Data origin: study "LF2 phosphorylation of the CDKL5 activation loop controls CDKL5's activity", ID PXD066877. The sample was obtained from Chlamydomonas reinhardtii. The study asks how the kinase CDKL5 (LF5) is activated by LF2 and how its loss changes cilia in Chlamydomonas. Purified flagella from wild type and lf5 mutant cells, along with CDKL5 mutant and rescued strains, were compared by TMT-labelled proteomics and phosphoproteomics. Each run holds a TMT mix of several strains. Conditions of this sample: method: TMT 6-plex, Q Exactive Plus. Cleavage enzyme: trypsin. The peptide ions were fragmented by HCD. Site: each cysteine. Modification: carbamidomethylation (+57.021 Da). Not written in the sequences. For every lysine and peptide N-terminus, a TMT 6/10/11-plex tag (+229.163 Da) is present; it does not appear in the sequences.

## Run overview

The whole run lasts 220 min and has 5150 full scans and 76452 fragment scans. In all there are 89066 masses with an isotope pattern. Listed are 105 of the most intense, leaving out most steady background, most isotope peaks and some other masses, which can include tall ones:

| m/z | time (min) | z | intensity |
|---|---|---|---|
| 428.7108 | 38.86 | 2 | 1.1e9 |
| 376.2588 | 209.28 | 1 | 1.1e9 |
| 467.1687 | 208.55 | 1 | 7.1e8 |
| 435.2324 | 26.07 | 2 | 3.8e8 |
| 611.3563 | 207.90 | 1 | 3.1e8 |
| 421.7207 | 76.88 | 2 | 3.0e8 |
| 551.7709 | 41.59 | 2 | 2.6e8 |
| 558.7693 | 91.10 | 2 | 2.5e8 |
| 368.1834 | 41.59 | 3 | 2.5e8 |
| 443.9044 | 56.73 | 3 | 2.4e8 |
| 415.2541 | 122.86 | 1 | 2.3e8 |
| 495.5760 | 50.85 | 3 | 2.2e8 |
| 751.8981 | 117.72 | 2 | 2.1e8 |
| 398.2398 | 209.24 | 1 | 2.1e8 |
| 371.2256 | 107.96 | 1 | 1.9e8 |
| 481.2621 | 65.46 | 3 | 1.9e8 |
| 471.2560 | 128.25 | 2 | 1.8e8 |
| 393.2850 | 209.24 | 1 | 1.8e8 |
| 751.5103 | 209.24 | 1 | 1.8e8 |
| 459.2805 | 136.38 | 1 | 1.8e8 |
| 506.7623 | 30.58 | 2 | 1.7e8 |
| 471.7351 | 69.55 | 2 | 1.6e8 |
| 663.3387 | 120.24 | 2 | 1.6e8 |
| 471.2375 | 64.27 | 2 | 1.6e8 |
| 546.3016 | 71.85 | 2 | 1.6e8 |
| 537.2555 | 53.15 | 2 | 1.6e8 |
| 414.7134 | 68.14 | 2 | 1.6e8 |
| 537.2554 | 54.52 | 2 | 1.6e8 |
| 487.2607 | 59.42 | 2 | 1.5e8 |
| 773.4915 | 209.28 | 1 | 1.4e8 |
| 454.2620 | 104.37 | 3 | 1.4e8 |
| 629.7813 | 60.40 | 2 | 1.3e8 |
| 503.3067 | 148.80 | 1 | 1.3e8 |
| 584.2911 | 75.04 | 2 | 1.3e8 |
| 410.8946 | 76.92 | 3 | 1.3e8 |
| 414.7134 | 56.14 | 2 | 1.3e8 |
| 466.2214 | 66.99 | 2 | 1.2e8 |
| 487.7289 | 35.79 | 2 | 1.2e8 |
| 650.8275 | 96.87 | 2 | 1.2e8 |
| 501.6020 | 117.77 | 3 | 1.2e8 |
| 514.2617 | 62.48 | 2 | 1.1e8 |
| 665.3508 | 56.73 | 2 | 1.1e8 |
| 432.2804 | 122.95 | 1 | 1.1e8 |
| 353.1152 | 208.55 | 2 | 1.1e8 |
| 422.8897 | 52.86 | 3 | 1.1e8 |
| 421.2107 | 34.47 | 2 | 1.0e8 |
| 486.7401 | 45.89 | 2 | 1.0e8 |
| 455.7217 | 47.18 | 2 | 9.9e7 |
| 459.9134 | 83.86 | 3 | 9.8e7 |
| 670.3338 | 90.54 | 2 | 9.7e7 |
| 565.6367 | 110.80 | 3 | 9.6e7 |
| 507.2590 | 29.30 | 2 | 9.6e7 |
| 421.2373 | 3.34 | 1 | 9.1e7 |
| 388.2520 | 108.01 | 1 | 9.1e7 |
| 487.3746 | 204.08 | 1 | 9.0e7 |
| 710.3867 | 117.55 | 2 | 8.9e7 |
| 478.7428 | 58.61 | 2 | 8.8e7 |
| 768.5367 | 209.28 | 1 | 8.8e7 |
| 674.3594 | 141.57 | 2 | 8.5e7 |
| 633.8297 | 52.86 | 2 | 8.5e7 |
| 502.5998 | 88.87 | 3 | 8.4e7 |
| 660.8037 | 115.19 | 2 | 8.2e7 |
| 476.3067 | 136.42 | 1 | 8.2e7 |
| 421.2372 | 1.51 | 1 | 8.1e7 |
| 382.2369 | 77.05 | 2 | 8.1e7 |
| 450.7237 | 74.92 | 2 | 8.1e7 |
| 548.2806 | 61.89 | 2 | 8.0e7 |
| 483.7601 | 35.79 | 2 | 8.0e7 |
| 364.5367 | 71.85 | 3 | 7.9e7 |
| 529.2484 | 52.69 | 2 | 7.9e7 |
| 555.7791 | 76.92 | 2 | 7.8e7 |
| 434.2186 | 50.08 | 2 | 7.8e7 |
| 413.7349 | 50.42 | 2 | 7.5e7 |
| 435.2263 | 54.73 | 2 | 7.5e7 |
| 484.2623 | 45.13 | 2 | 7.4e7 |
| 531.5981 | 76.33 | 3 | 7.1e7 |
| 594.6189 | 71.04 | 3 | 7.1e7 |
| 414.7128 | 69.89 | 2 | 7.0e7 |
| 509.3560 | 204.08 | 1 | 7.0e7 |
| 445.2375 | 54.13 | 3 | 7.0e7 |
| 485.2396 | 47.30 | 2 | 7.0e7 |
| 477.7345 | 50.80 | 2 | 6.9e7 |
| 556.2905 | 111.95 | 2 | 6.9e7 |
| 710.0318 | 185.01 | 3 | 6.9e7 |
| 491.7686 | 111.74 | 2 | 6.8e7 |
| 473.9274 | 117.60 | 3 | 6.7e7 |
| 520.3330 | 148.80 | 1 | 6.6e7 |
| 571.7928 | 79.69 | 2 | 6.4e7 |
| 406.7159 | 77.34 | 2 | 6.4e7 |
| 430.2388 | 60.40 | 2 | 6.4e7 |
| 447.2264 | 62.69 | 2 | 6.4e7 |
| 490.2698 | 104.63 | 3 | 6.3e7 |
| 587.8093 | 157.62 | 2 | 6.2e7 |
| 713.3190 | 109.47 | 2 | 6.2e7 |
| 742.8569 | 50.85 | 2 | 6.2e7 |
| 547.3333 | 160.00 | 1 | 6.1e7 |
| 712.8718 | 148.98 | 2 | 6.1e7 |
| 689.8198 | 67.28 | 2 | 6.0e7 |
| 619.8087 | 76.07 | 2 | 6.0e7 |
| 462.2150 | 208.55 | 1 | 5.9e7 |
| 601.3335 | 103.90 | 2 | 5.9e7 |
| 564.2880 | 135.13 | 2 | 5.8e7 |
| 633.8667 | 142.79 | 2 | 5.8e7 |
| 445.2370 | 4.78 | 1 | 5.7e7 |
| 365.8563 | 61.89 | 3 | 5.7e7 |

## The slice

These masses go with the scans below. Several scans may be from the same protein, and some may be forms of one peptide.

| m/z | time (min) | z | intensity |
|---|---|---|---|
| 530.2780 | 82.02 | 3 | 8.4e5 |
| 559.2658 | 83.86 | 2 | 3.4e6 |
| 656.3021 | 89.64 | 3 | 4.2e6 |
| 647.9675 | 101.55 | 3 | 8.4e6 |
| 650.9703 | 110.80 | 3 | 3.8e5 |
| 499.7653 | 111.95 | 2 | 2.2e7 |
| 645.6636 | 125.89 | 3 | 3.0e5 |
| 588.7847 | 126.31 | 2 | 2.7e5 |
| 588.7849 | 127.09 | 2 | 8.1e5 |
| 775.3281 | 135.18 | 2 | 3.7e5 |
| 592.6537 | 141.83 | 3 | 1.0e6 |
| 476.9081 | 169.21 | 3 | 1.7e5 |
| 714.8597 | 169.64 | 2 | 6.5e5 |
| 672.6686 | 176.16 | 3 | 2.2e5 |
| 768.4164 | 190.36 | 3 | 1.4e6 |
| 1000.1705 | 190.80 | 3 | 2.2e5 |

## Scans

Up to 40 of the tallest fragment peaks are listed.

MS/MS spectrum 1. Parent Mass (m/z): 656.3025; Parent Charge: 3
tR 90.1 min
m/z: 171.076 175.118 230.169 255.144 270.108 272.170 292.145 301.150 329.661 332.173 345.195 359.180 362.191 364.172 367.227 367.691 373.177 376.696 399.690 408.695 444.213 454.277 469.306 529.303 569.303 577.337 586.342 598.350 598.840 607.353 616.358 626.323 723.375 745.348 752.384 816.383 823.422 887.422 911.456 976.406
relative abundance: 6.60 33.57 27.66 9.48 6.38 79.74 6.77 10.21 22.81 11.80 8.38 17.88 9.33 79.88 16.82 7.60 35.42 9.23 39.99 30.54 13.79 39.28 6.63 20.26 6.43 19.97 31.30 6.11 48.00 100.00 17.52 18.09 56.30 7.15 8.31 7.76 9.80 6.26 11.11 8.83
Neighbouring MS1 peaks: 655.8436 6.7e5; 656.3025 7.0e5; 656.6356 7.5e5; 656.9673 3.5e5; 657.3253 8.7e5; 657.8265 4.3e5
Ion assignments: 175.118 is y1 | 272.170 is y2 | 367.227 is b1 | 301.150 is b3^2+ | 329.661 is b4^2+ | 745.348 is b5 | 373.177 is b5^2+ | 816.383 is b6 | 408.695 is b6^2+ | 887.422 is b7 | 444.213 is b7^2+ | 255.144 is y2-17 | 454.277 is y4-98 | 569.303 is y5-98 | 626.323 is y6-98 | 723.375 is y7-98 | 362.191 is y7-98^2+ | 911.456 is y9-98 | 292.145 is b3-18^2+ | 364.172 is b5-18^2+ | 752.384 is b6-64 | 399.690 is b6-18^2+ | 823.422 is b7-64 | 270.108 is internal PGD | 230.169 is intact tag
Proposed peptides:
1. HSM(+15.99)GSAAASTPGDIS(+79.97)PR [0.99]

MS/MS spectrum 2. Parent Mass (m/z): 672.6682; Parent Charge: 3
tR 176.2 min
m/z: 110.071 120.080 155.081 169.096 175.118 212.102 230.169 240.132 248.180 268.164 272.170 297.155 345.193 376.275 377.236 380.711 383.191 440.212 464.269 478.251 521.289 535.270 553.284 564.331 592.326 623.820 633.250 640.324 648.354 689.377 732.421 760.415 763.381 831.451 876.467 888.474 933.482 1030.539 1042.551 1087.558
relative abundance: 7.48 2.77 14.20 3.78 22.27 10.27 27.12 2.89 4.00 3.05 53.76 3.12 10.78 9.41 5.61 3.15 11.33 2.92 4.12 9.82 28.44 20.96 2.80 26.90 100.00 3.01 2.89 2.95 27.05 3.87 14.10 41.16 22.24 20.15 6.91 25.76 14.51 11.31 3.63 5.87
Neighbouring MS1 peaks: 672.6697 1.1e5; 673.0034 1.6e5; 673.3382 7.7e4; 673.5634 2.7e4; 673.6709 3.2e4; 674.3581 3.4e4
Ion assignments: 175.118 is y1 | 272.170 is y2 | 633.250 is y5 | 377.236 is b1 | 464.269 is b2 | 521.289 is b3 | 592.326 is b4 | 689.377 is b5 | 760.415 is b6 | 831.451 is b7 | 888.474 is b8 | 1042.551 is b10 | 478.251 is y4-98 | 535.270 is y5-98 | 648.354 is y6-98 | 763.381 is y7-98 | 876.467 is y8-98 | 933.482 is y9-98 | 1030.539 is y10-98 | 1087.558 is y11-98 | 564.331 is a4 | 732.421 is a6 | 155.081 is internal GP | 169.096 is internal AP | 212.102 is internal GPG | 240.132 is internal APA | 268.164 is internal PGL | 297.155 is internal GAPA | 383.191 is internal PGLD | 110.071 is imm. H | 120.080 is imm. F | 230.169 is intact tag
Proposed peptides:
1. FSGAPAAGPGLDIGHS(+79.97)PR [0.99]

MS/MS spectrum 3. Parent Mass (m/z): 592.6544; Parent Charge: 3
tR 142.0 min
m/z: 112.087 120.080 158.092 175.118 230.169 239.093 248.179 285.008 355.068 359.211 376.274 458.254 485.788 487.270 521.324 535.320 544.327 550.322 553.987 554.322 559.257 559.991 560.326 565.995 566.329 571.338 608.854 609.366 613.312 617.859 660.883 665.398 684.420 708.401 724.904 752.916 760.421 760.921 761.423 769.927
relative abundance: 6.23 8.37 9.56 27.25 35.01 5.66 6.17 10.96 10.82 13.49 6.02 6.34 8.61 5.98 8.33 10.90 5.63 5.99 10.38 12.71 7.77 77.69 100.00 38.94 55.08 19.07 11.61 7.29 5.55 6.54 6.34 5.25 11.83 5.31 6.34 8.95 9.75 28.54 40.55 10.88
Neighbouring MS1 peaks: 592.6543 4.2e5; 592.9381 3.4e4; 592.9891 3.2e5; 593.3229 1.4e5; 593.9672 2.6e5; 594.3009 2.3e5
Ion assignments: 175.118 is y1 | 708.401 is y6 | 359.211 is b1 | 487.270 is b2 | 158.092 is y1-17 | 613.312 is b4-98 | 485.788 is b5-98^2+ | 535.320 is b6-98^2+ | 608.854 is b7-98^2+ | 665.398 is b8-98^2+ | 559.991 is prec-98^3+ | 112.087 is imm. R-17 | 120.080 is imm. F | 230.169 is intact tag | 560.326 is prec-98^3+ M+1
Proposed peptides:
1. EQGS(+79.97)KVFLSSR [0.98]

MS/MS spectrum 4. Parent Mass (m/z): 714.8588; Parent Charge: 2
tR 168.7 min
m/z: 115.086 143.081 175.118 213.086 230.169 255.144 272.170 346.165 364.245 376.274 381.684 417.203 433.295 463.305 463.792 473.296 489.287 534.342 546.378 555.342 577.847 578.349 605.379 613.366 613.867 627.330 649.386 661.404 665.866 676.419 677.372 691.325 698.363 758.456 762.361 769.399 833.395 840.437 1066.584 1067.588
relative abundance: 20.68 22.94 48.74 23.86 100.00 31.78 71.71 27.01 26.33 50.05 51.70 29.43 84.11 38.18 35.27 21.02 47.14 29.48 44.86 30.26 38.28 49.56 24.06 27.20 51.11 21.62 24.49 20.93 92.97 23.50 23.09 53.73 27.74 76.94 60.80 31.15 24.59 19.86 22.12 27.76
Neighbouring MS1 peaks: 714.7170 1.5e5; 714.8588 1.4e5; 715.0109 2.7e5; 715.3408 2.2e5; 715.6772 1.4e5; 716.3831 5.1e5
Ion assignments: 175.118 is y1 | 272.170 is y2 | 255.144 is y2-17 | 665.866 is prec-98^2+ | 230.169 is intact tag
Proposed peptides:
1. QTS(+79.97)PSFSLPR [0.35]
2. QT(+79.97)SPSFSLPR [0.15]
3. QTSPS(+79.97)FSLPR [0.05]
Positional isomers that this scan does not fully resolve.

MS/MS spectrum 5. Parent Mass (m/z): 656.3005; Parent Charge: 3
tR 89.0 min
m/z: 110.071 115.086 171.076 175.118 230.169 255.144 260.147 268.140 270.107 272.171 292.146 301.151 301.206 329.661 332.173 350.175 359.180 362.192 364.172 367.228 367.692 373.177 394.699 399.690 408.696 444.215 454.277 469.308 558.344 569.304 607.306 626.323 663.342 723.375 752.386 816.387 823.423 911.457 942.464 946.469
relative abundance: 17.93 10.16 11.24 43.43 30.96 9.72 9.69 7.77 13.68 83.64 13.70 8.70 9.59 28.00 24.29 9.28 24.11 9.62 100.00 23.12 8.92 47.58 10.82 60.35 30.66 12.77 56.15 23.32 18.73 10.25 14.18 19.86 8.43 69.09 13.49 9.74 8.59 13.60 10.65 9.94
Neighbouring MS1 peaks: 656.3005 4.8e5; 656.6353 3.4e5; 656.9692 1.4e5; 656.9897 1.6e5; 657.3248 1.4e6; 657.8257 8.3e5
Same precursor as scan 1. Shared peaks include that scan's b3^2+, b4^2+, b5^2+, b6, b6^2+, b7^2+, y1 and y2.
Ion assignments: 175.118 is y1 | 272.171 is y2 | 367.228 is b1 | 301.151 is b3^2+ | 329.661 is b4^2+ | 373.177 is b5^2+ | 816.387 is b6 | 408.696 is b6^2+ | 444.215 is b7^2+ | 255.144 is y2-17 | 454.277 is y4-98 | 569.304 is y5-98 | 626.323 is y6-98 | 723.375 is y7-98 | 362.192 is y7-98^2+ | 911.457 is y9-98 | 292.146 is b3-18^2+ | 364.172 is b5-18^2+ | 752.386 is b6-64 | 399.690 is b6-18^2+ | 823.423 is b7-64 | 270.107 is internal PGD | 110.071 is imm. H | 230.169 is intact tag
Proposed peptides:
1. HSM(+15.99)GSAAASTPGDIS(+79.97)PR [0.99]

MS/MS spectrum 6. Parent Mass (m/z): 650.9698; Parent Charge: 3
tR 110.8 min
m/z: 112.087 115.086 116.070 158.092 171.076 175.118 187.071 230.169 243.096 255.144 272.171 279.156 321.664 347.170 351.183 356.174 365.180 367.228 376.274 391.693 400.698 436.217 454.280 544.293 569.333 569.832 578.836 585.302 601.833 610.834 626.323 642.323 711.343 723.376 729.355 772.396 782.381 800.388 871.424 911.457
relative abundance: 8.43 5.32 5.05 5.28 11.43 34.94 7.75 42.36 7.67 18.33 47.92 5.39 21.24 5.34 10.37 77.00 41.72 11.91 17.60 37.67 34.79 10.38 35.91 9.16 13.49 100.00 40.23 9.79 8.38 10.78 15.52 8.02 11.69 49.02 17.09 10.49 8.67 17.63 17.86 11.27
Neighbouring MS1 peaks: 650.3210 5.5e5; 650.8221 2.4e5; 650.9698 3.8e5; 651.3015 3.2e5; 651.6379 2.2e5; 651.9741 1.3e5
Compared with scan 5, this peptide measures about 15.99 Da lighter. Shared peaks include that scan's b1, y1 and y2. Moved by the same mass, divided by the ion's charge: scan 5's b4^2+ to 321.664, b5^2+ to 365.180, b6 to 800.388, b6^2+ to 400.698, b7^2+ to 436.217.
Ion assignments: 175.118 is y1 | 272.171 is y2 | 367.228 is b1 | 585.302 is b3 | 642.323 is b4 | 321.664 is b4^2+ | 729.355 is b5 | 365.180 is b5^2+ | 800.388 is b6 | 400.698 is b6^2+ | 871.424 is b7 | 436.217 is b7^2+ | 158.092 is y1-17 | 255.144 is y2-17 | 454.280 is y4-98 | 626.323 is y6-98 | 723.376 is y7-98 | 911.457 is y9-98 | 711.343 is b5-18 | 356.174 is b5-18^2+ | 782.381 is b6-18 | 391.693 is b6-18^2+ | 772.396 is a6 | 112.087 is imm. R-17 | 230.169 is intact tag
Proposed peptides:
1. HSMGSAAASTPGDIS(+79.97)PR [0.99]

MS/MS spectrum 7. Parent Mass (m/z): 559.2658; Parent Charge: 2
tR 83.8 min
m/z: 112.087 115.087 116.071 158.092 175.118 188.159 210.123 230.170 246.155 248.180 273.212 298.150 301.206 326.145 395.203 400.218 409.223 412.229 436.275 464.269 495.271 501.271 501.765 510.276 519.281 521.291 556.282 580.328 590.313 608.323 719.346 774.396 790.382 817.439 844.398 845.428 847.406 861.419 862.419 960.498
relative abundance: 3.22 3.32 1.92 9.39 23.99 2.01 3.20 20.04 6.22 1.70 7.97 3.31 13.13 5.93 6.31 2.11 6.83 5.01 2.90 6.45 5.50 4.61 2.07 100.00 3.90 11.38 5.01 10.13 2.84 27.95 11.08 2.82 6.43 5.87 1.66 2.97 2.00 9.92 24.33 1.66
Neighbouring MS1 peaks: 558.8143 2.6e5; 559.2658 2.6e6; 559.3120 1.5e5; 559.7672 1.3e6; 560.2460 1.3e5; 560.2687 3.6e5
Ion assignments: 175.118 is y1 | 246.155 is y2 | 301.206 is b1 | 464.269 is b2 | 521.291 is b3 | 608.323 is b4 | 158.092 is y1-17 | 412.229 is y4-98 | 556.282 is y6-98 | 719.346 is y7-98 | 590.313 is b4-18 | 774.396 is b6-98 | 845.428 is b7-98 | 273.212 is a1 | 436.275 is a2 | 580.328 is a4 | 510.276 is prec-98^2+ | 112.087 is imm. R-17 | 230.170 is intact tag
Proposed peptides:
1. AYGSPS(+79.97)AR [0.75]
2. AYGS(+79.97)PSAR [0.20]
Positional isomers that this scan does not fully resolve.

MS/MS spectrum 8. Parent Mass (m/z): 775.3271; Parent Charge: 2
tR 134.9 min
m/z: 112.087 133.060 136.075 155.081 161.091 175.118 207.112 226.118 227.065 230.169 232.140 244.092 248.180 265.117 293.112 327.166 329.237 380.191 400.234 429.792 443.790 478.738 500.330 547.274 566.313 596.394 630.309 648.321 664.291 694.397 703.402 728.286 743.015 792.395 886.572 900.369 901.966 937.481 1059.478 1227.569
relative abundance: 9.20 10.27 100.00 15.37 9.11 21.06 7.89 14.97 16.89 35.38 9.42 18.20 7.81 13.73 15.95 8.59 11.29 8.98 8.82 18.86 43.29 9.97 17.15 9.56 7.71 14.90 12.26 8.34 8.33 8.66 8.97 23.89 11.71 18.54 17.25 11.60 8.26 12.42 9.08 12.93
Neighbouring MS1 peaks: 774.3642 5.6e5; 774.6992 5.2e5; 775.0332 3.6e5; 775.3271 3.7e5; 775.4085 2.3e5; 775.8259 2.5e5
Ion assignments: 133.060 is y1 | 900.369 is b6 | 244.092 is y2-18 | 400.234 is b2-98 | 547.274 is b3-98 | 648.321 is b4-98 | 728.286 is b4-18 | 226.118 is internal PGA | 380.191 is internal PGPGA | 136.075 is imm. Y | 230.169 is intact tag
Proposed peptides:
1. TS(+79.97)M(+15.99)TPGPGAYEN [0.60]
2. T(+79.97)SM(+15.99)TPGPGAYEN [0.20]
3. TSM(+15.99)T(+79.97)PGPGAYEN [0.10]
Positional isomers that this scan does not fully resolve.

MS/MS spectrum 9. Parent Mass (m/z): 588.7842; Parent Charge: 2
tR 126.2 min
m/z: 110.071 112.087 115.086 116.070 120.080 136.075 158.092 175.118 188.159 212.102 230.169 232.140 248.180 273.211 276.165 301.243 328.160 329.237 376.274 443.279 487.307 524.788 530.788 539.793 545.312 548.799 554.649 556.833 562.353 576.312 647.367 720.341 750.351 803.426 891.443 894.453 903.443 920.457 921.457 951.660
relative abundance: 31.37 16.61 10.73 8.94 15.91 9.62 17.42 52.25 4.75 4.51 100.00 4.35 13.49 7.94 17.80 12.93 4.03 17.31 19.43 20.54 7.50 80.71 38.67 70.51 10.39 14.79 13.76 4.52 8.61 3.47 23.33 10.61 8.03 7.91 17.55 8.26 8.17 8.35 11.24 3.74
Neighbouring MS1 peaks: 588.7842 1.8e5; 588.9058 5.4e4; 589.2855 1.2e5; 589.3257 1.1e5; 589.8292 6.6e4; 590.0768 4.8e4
Ion assignments: 175.118 is y1 | 276.165 is y2 | 329.237 is b1 | 443.279 is b2 | 647.367 is b4 | 158.092 is y1-17 | 750.351 is y7-98 | 803.426 is b6-98 | 301.243 is a1 | 562.353 is a3 | 539.793 is prec-98^2+ | 112.087 is imm. R-17 | 120.080 is imm. F | 230.169 is intact tag
Proposed peptides:
1. VNFGSS(+79.97)TR [0.75]
2. VNFGS(+79.97)STR [0.20]
Positional isomers that this scan does not fully resolve.

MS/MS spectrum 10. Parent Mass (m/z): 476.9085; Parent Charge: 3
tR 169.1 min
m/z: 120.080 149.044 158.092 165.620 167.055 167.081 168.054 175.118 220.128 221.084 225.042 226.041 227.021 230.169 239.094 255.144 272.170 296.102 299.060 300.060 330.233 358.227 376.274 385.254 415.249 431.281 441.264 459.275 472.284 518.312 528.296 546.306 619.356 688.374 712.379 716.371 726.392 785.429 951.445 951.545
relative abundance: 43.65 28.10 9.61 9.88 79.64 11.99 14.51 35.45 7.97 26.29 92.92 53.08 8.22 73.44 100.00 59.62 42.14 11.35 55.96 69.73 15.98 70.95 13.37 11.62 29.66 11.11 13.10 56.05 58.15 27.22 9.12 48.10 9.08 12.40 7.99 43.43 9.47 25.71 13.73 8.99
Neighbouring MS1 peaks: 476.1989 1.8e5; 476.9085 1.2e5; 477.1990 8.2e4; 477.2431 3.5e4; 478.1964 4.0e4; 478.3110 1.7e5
Ion assignments: 175.118 is y1 | 272.170 is y2 | 385.254 is y3 | 472.284 is y4 | 619.356 is y5 | 358.227 is b1 | 459.275 is b2 | 546.306 is b3 | 158.092 is y1-17 | 255.144 is y2-17 | 688.374 is y6-98 | 785.429 is y7-98 | 441.264 is b2-18 | 528.296 is b3-18 | 712.379 is b5-98 | 330.233 is a1 | 431.281 is a2 | 518.312 is a3 | 120.080 is imm. F | 230.169 is intact tag
Proposed peptides:
1. QTSPS(+79.97)FSLPR [0.95]

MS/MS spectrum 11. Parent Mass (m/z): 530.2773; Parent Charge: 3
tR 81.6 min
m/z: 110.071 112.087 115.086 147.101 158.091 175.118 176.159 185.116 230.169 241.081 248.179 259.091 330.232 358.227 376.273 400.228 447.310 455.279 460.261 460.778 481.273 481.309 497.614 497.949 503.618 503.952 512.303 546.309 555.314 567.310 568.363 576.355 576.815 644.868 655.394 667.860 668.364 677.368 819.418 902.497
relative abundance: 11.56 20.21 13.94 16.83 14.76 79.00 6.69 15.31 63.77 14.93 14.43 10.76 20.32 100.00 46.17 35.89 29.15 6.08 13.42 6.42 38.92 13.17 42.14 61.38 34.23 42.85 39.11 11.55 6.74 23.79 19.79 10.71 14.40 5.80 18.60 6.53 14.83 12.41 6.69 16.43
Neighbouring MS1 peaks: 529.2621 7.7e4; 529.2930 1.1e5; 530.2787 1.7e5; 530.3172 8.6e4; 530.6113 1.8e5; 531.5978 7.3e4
Ion assignments: 175.118 is y1 | 400.228 is y3 | 358.227 is b1 | 455.279 is b2 | 568.363 is b3 | 655.394 is b4 | 158.091 is y1-17 | 567.310 is y10-98^2+ | 546.309 is b8-98^2+ | 330.232 is a1 | 497.614 is prec-98^3+ | 112.087 is imm. R-17 | 230.169 is intact tag | 497.949 is prec-98^3+ M+1
Proposed peptides:
1. QPLSPNRS(+79.97)PQR [0.98]

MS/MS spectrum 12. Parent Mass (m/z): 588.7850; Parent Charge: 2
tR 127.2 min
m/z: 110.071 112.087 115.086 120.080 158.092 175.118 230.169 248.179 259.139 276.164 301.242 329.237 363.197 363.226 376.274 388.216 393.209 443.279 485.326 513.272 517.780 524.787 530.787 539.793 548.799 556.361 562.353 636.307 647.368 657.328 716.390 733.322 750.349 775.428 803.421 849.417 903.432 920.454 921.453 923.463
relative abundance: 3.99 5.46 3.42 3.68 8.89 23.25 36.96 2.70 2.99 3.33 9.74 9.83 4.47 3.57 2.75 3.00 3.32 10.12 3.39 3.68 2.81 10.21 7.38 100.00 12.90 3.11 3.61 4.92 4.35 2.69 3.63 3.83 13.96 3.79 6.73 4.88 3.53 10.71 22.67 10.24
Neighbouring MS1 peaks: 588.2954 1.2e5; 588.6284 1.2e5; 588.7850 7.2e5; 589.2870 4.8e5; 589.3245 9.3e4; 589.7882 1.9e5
Ion assignments: 175.118 is y1 | 276.164 is y2 | 363.197 is y3 | 329.237 is b1 | 443.279 is b2 | 647.368 is b4 | 158.092 is y1-17 | 259.139 is y2-17 | 636.307 is y6-98 | 750.349 is y7-98 | 716.390 is b5-98 | 803.421 is b6-98 | 301.242 is a1 | 562.353 is a3 | 539.793 is prec-98^2+ | 112.087 is imm. R-17 | 120.080 is imm. F | 230.169 is intact tag
Proposed peptides:
1. VNFGS(+79.97)STR [0.95]

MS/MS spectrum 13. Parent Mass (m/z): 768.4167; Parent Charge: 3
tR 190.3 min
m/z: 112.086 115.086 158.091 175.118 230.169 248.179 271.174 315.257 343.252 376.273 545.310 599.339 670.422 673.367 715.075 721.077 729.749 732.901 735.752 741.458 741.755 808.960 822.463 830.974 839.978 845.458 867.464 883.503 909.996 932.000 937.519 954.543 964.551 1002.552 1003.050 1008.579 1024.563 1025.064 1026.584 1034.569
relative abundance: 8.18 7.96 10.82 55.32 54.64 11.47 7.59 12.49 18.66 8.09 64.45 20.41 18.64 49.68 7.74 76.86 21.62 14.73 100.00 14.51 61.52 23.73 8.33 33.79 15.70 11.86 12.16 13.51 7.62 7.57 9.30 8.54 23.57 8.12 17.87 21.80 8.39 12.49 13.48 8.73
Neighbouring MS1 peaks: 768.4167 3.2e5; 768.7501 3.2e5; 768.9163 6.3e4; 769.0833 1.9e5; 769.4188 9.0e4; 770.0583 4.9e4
Ion assignments: 175.118 is y1 | 670.422 is y6 | 741.458 is y7 | 343.252 is b1 | 545.310 is b3 | 673.367 is b4 | 883.503 is b6 | 954.543 is b7 | 599.339 is b9^2+ | 158.091 is y1-17 | 271.174 is y2-17 | 1008.579 is y10-98 | 830.974 is y16-98^2+ | 932.000 is y18-98^2+ | 937.519 is b7-17 | 732.901 is b12-98^2+ | 867.464 is b15-98^2+ | 315.257 is a1 | 735.752 is prec-98^3+ | 112.086 is imm. R-17 | 230.169 is intact tag
Proposed peptides:
1. ISDQPLASRPTS(+79.97)APTLALR [0.75]
2. ISDQPLASRPT(+79.97)SAPTLALR [0.10]
3. ISDQPLAS(+79.97)RPTSAPTLALR [0.10]
Positional isomers that this scan does not fully resolve.

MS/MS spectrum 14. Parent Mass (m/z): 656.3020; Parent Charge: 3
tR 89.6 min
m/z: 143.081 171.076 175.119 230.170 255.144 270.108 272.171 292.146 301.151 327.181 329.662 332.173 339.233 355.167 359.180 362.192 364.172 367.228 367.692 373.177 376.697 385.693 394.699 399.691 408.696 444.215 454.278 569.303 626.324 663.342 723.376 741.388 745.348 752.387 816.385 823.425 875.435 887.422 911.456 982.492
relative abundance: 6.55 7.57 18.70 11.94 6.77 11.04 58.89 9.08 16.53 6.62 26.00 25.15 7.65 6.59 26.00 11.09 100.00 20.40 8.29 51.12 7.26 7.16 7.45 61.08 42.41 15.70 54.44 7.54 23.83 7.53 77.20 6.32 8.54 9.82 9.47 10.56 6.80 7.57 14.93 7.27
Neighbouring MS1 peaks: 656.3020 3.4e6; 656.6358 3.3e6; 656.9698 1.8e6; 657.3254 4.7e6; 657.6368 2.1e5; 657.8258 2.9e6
Same precursor as scan 1. The peaks in common include scan 1's b5, b5^2+, b6, b6^2+, b7, b7^2+, y1 and y2.
Ion assignments: 175.119 is y1 | 272.171 is y2 | 367.228 is b1 | 301.151 is b3^2+ | 329.662 is b4^2+ | 745.348 is b5 | 373.177 is b5^2+ | 816.385 is b6 | 408.696 is b6^2+ | 887.422 is b7 | 444.215 is b7^2+ | 255.144 is y2-17 | 454.278 is y4-98 | 569.303 is y5-98 | 626.324 is y6-98 | 723.376 is y7-98 | 362.192 is y7-98^2+ | 911.456 is y9-98 | 982.492 is y10-98 | 292.146 is b3-18^2+ | 364.172 is b5-18^2+ | 752.387 is b6-64 | 399.691 is b6-18^2+ | 823.425 is b7-64 | 339.233 is a1 | 143.081 is internal AA | 270.108 is internal PGD | 230.170 is intact tag
Proposed peptides:
1. HSM(+15.99)GSAAASTPGDIS(+79.97)PR [0.99]

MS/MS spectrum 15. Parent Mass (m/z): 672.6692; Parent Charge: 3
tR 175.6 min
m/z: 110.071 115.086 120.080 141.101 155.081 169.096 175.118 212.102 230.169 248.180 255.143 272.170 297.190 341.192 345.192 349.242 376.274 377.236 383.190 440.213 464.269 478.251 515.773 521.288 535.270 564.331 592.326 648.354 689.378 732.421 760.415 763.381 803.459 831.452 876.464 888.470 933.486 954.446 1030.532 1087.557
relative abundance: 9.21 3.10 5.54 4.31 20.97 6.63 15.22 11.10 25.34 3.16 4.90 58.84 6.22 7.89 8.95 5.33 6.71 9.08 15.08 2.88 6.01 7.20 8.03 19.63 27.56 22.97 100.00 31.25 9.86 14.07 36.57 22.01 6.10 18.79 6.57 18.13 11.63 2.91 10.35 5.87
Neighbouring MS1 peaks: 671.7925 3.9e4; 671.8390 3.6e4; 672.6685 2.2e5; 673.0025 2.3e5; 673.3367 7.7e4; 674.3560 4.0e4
The same precursor as scan 2. The peaks in common include that scan's b3, b4, b5, b6, b7, b8, y1 and y2.
Ion assignments: 175.118 is y1 | 272.170 is y2 | 377.236 is b1 | 464.269 is b2 | 521.288 is b3 | 592.326 is b4 | 689.378 is b5 | 760.415 is b6 | 831.452 is b7 | 888.470 is b8 | 255.143 is y2-17 | 341.192 is y3-98 | 478.251 is y4-98 | 535.270 is y5-98 | 648.354 is y6-98 | 763.381 is y7-98 | 876.464 is y8-98 | 933.486 is y9-98 | 1030.532 is y10-98 | 515.773 is y10-98^2+ | 1087.557 is y11-98 | 349.242 is a1 | 564.331 is a4 | 732.421 is a6 | 803.459 is a7 | 141.101 is internal AP-28 | 155.081 is internal GP | 169.096 is internal AP | 212.102 is internal GPG | 383.190 is internal PGLD | 110.071 is imm. H | 120.080 is imm. F | 230.169 is intact tag
Proposed peptides:
1. FSGAPAAGPGLDIGHS(+79.97)PR [0.99]

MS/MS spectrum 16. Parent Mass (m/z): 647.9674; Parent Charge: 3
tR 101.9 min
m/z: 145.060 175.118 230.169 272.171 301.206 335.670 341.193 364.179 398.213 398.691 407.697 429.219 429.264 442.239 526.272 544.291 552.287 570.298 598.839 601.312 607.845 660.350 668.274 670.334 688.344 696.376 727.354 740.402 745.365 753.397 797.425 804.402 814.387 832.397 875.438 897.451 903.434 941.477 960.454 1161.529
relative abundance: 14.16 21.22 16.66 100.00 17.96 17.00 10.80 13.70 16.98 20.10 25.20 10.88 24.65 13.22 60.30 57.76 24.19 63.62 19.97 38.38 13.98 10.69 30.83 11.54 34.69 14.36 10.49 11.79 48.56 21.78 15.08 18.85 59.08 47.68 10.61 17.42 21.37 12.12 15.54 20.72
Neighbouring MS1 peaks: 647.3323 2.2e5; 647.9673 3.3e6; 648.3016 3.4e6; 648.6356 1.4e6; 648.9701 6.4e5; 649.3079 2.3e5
Ion assignments: nothing assigned
Proposed peptides: none found

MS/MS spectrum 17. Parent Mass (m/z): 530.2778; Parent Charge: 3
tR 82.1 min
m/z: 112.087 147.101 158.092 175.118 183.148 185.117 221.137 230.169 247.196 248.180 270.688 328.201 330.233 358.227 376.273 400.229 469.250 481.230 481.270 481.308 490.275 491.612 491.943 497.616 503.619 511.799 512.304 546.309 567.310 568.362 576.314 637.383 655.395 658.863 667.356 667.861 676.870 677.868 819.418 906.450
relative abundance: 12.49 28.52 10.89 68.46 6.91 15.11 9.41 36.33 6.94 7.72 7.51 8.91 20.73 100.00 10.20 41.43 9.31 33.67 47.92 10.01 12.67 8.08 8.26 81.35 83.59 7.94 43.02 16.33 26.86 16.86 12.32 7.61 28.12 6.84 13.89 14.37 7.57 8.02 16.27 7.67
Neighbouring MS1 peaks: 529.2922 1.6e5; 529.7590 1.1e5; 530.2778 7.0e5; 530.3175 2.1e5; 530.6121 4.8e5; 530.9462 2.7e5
Same precursor as scan 11. Shared peaks include that scan's b1, b3, b4, y1 and y3.
Ion assignments: 175.118 is y1 | 400.229 is y3 | 358.227 is b1 | 568.362 is b3 | 655.395 is b4 | 511.799 is b7^2+ | 158.092 is y1-17 | 469.250 is y4-98 | 567.310 is y10-98^2+ | 637.383 is b4-18 | 546.309 is b8-98^2+ | 658.863 is b10-98^2+ | 330.233 is a1 | 497.616 is prec-98^3+ | 112.087 is imm. R-17 | 230.169 is intact tag
Proposed peptides:
1. QPLSPNRS(+79.97)PQR [0.99]

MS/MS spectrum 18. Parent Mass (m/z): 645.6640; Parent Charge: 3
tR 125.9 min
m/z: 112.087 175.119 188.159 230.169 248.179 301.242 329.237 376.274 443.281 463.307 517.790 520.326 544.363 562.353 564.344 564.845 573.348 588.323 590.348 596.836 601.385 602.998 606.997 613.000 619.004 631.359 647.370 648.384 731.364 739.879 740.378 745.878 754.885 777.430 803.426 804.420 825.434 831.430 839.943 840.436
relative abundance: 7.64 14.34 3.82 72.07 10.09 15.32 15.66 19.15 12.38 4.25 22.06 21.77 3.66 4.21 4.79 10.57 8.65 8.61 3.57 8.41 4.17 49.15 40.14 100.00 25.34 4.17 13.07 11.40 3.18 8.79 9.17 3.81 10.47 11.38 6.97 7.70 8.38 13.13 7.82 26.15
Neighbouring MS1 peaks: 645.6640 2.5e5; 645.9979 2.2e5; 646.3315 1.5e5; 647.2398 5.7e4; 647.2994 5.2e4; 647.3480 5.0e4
Relative to scan 12, this peptide measures about 758.41 Da heavier. Recurring here: that scan's b1, b2 and b4.
Ion assignments: 376.274 is y1 | 463.307 is y2 | 520.326 is y3 | 648.384 is y4 | 777.430 is y5 | 517.790 is y7^2+ | 329.237 is b1 | 443.281 is b2 | 590.348 is b3 | 647.370 is b4 | 631.359 is y4-17 | 754.885 is y12-98^2+ | 803.426 is b6-98 | 731.364 is b12-98^2+ | 301.242 is a1 | 562.353 is a3 | 613.000 is prec-98^3+ | 112.087 is imm. R-17 | 230.169 is intact tag
Proposed peptides:
1. VNFGSS(+79.97)TREQGSK [0.70]
2. VNFGS(+79.97)STREQGSK [0.25]
3. VNFGSST(+79.97)REQGSK [0.05]
Positional isomers that this scan does not fully resolve.

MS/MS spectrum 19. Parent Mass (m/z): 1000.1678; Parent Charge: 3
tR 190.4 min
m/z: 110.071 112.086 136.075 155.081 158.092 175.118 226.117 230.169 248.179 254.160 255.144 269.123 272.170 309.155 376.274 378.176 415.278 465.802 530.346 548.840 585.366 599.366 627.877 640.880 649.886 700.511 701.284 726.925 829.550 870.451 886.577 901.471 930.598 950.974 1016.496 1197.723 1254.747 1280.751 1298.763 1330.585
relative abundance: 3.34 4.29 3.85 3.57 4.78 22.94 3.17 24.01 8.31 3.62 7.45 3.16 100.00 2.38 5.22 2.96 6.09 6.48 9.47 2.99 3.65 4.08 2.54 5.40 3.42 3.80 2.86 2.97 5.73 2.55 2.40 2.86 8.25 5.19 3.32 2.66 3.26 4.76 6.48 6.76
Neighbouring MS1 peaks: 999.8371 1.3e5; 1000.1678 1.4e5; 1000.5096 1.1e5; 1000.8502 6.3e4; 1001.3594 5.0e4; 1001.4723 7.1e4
Ion assignments: 175.118 is y1 | 272.170 is y2 | 901.471 is y9 | 1016.496 is y10 | 700.511 is b2 | 829.550 is b3 | 415.278 is b3^2+ | 930.598 is b4 | 465.802 is b4^2+ | 158.092 is y1-17 | 254.160 is y2-18 | 255.144 is y2-17 | 548.840 is b6-98^2+ | 1197.723 is b7-98 | 599.366 is b7-98^2+ | 1298.763 is b8-98 | 649.886 is b8-98^2+ | 726.925 is b10-98^2+ | 155.081 is internal PG | 269.123 is internal PGN | 309.155 is internal PGPG | 112.086 is imm. R-17 | 136.075 is imm. Y | 230.169 is intact tag
Proposed peptides:
1. LKETPS(+79.97)TTPGPGNYDAGLSSVDPR as its M+1 isotope [0.45]
2. LKETPS(+79.97)TTPGPGN(+0.98)YDAGLSSVDPR [0.40]
Either deamidation, or the instrument picked a heavier isotope.

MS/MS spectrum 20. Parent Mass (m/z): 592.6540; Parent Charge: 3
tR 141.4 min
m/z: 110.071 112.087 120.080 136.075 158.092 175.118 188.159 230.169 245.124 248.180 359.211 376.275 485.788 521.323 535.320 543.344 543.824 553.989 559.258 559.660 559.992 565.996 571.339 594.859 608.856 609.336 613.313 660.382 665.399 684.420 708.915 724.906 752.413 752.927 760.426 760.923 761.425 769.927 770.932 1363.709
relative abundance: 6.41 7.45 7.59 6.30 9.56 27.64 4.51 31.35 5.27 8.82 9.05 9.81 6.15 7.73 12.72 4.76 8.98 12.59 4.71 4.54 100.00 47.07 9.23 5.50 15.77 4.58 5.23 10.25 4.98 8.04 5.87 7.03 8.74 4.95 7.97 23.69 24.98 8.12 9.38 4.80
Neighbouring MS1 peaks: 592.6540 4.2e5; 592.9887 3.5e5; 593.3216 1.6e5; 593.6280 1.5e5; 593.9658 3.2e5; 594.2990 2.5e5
Ion assignments: 175.118 is y1 | 609.336 is y5 | 359.211 is b1 | 158.092 is y1-17 | 245.124 is y2-17 | 660.382 is y10-98^2+ | 613.313 is b4-98 | 485.788 is b5-98^2+ | 535.320 is b6-98^2+ | 608.856 is b7-98^2+ | 665.399 is b8-98^2+ | 708.915 is b9-98^2+ | 559.992 is prec-98^3+ | 112.087 is imm. R-17 | 120.080 is imm. F | 230.169 is intact tag
Proposed peptides:
1. EQGS(+79.97)KVFLSSR [0.99]

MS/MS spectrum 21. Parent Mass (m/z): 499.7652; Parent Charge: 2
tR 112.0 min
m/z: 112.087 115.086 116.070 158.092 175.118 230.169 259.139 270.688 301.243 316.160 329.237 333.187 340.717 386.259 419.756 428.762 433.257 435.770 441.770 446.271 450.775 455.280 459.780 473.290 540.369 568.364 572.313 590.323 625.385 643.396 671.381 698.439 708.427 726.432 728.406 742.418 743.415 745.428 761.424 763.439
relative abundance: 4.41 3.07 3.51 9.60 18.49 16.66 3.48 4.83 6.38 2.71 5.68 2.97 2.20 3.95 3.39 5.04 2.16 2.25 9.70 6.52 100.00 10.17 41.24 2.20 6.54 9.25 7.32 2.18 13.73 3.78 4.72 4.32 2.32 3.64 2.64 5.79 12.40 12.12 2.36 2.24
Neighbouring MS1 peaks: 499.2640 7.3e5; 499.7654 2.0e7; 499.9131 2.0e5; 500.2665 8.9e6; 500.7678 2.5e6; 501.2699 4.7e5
Ion assignments: 175.118 is y1 | 333.187 is y3 | 446.271 is y4 | 329.237 is b1 | 386.259 is b2 | 158.092 is y1-17 | 259.139 is y2-17 | 316.160 is y3-17 | 572.313 is y6-98 | 455.280 is b3-98 | 568.364 is b4-98 | 625.385 is b5-98 | 726.432 is b6-98 | 301.243 is a1 | 450.775 is prec-98^2+ | 112.087 is imm. R-17 | 230.169 is intact tag
Proposed peptides:
1. VGS(+79.97)LGTR [0.98]

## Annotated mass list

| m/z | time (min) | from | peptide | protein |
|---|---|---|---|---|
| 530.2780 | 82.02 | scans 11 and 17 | QPLSPNRS(+79.97)PQR | Uncharacterized protein (A8IEJ6) |
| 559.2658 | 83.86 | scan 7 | AYGSPS(+79.97)AR (site uncertain) | Uncharacterized protein (A0A2K3D2K7) |
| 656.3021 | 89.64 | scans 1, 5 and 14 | HSM(+15.99)GSAAASTPGDIS(+79.97)PR | Uncharacterized protein (A0A2K3D2K7) |
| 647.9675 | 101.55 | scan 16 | unknown | - |
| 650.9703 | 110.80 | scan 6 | HSMGSAAASTPGDIS(+79.97)PR | Uncharacterized protein (A0A2K3D2K7) |
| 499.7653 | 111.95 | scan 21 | VGS(+79.97)LGTR | Uncharacterized protein (A0A2K3D2K7) |
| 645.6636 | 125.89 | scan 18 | VNFGSS(+79.97)TREQGSK (site uncertain) | Uncharacterized protein (A8IEJ6) |
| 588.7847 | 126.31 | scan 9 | VNFGSS(+79.97)TR (site uncertain) | Uncharacterized protein (A8IEJ6) |
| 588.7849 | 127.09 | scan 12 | VNFGS(+79.97)STR | Uncharacterized protein (A8IEJ6) |
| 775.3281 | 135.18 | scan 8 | TS(+79.97)M(+15.99)TPGPGAYEN (site uncertain) | Uncharacterized protein (A8IEJ6) |
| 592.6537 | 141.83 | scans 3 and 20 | EQGS(+79.97)KVFLSSR | Uncharacterized protein (A8IEJ6) |
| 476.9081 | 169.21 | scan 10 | QTSPS(+79.97)FSLPR | Uncharacterized protein (A8IEJ6) |
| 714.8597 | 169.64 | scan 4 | QTS(+79.97)PSFSLPR (only a guess) | Uncharacterized protein (A8IEJ6), if the peptide is right |
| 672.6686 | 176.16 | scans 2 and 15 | FSGAPAAGPGLDIGHS(+79.97)PR | Uncharacterized protein (A0A2K3D2K7) |
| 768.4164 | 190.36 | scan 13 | ISDQPLASRPTS(+79.97)APTLALR (site uncertain) | Uncharacterized protein (A0A2K3D2K7) |
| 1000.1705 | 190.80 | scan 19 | LKETPS(+79.97)TTPGPGNYDAGLSSVDPR as its M+1 isotope (uncertain) | Uncharacterized protein (A8IEJ6) |

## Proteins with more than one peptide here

- Scans 1, 2, 5, 6, 7, 13, 14, 15 and 21: 5 peptides of Uncharacterized protein (CHLRE_12g511350v5, A0A2K3D2K7). These scans cover residues 33-49, 128-135, 459-477, 535-552 and 860-866 of its 931 residues.
- Scans 3, 8, 9, 10, 11, 12, 17, 18, 19 and 20: 7 peptides of Uncharacterized protein (CHLRE_03g171800v5, A8IEJ6). These scans cover residues 88-97, 101-154 and 302-313 of its 313 residues. Scan 4 may belong here too.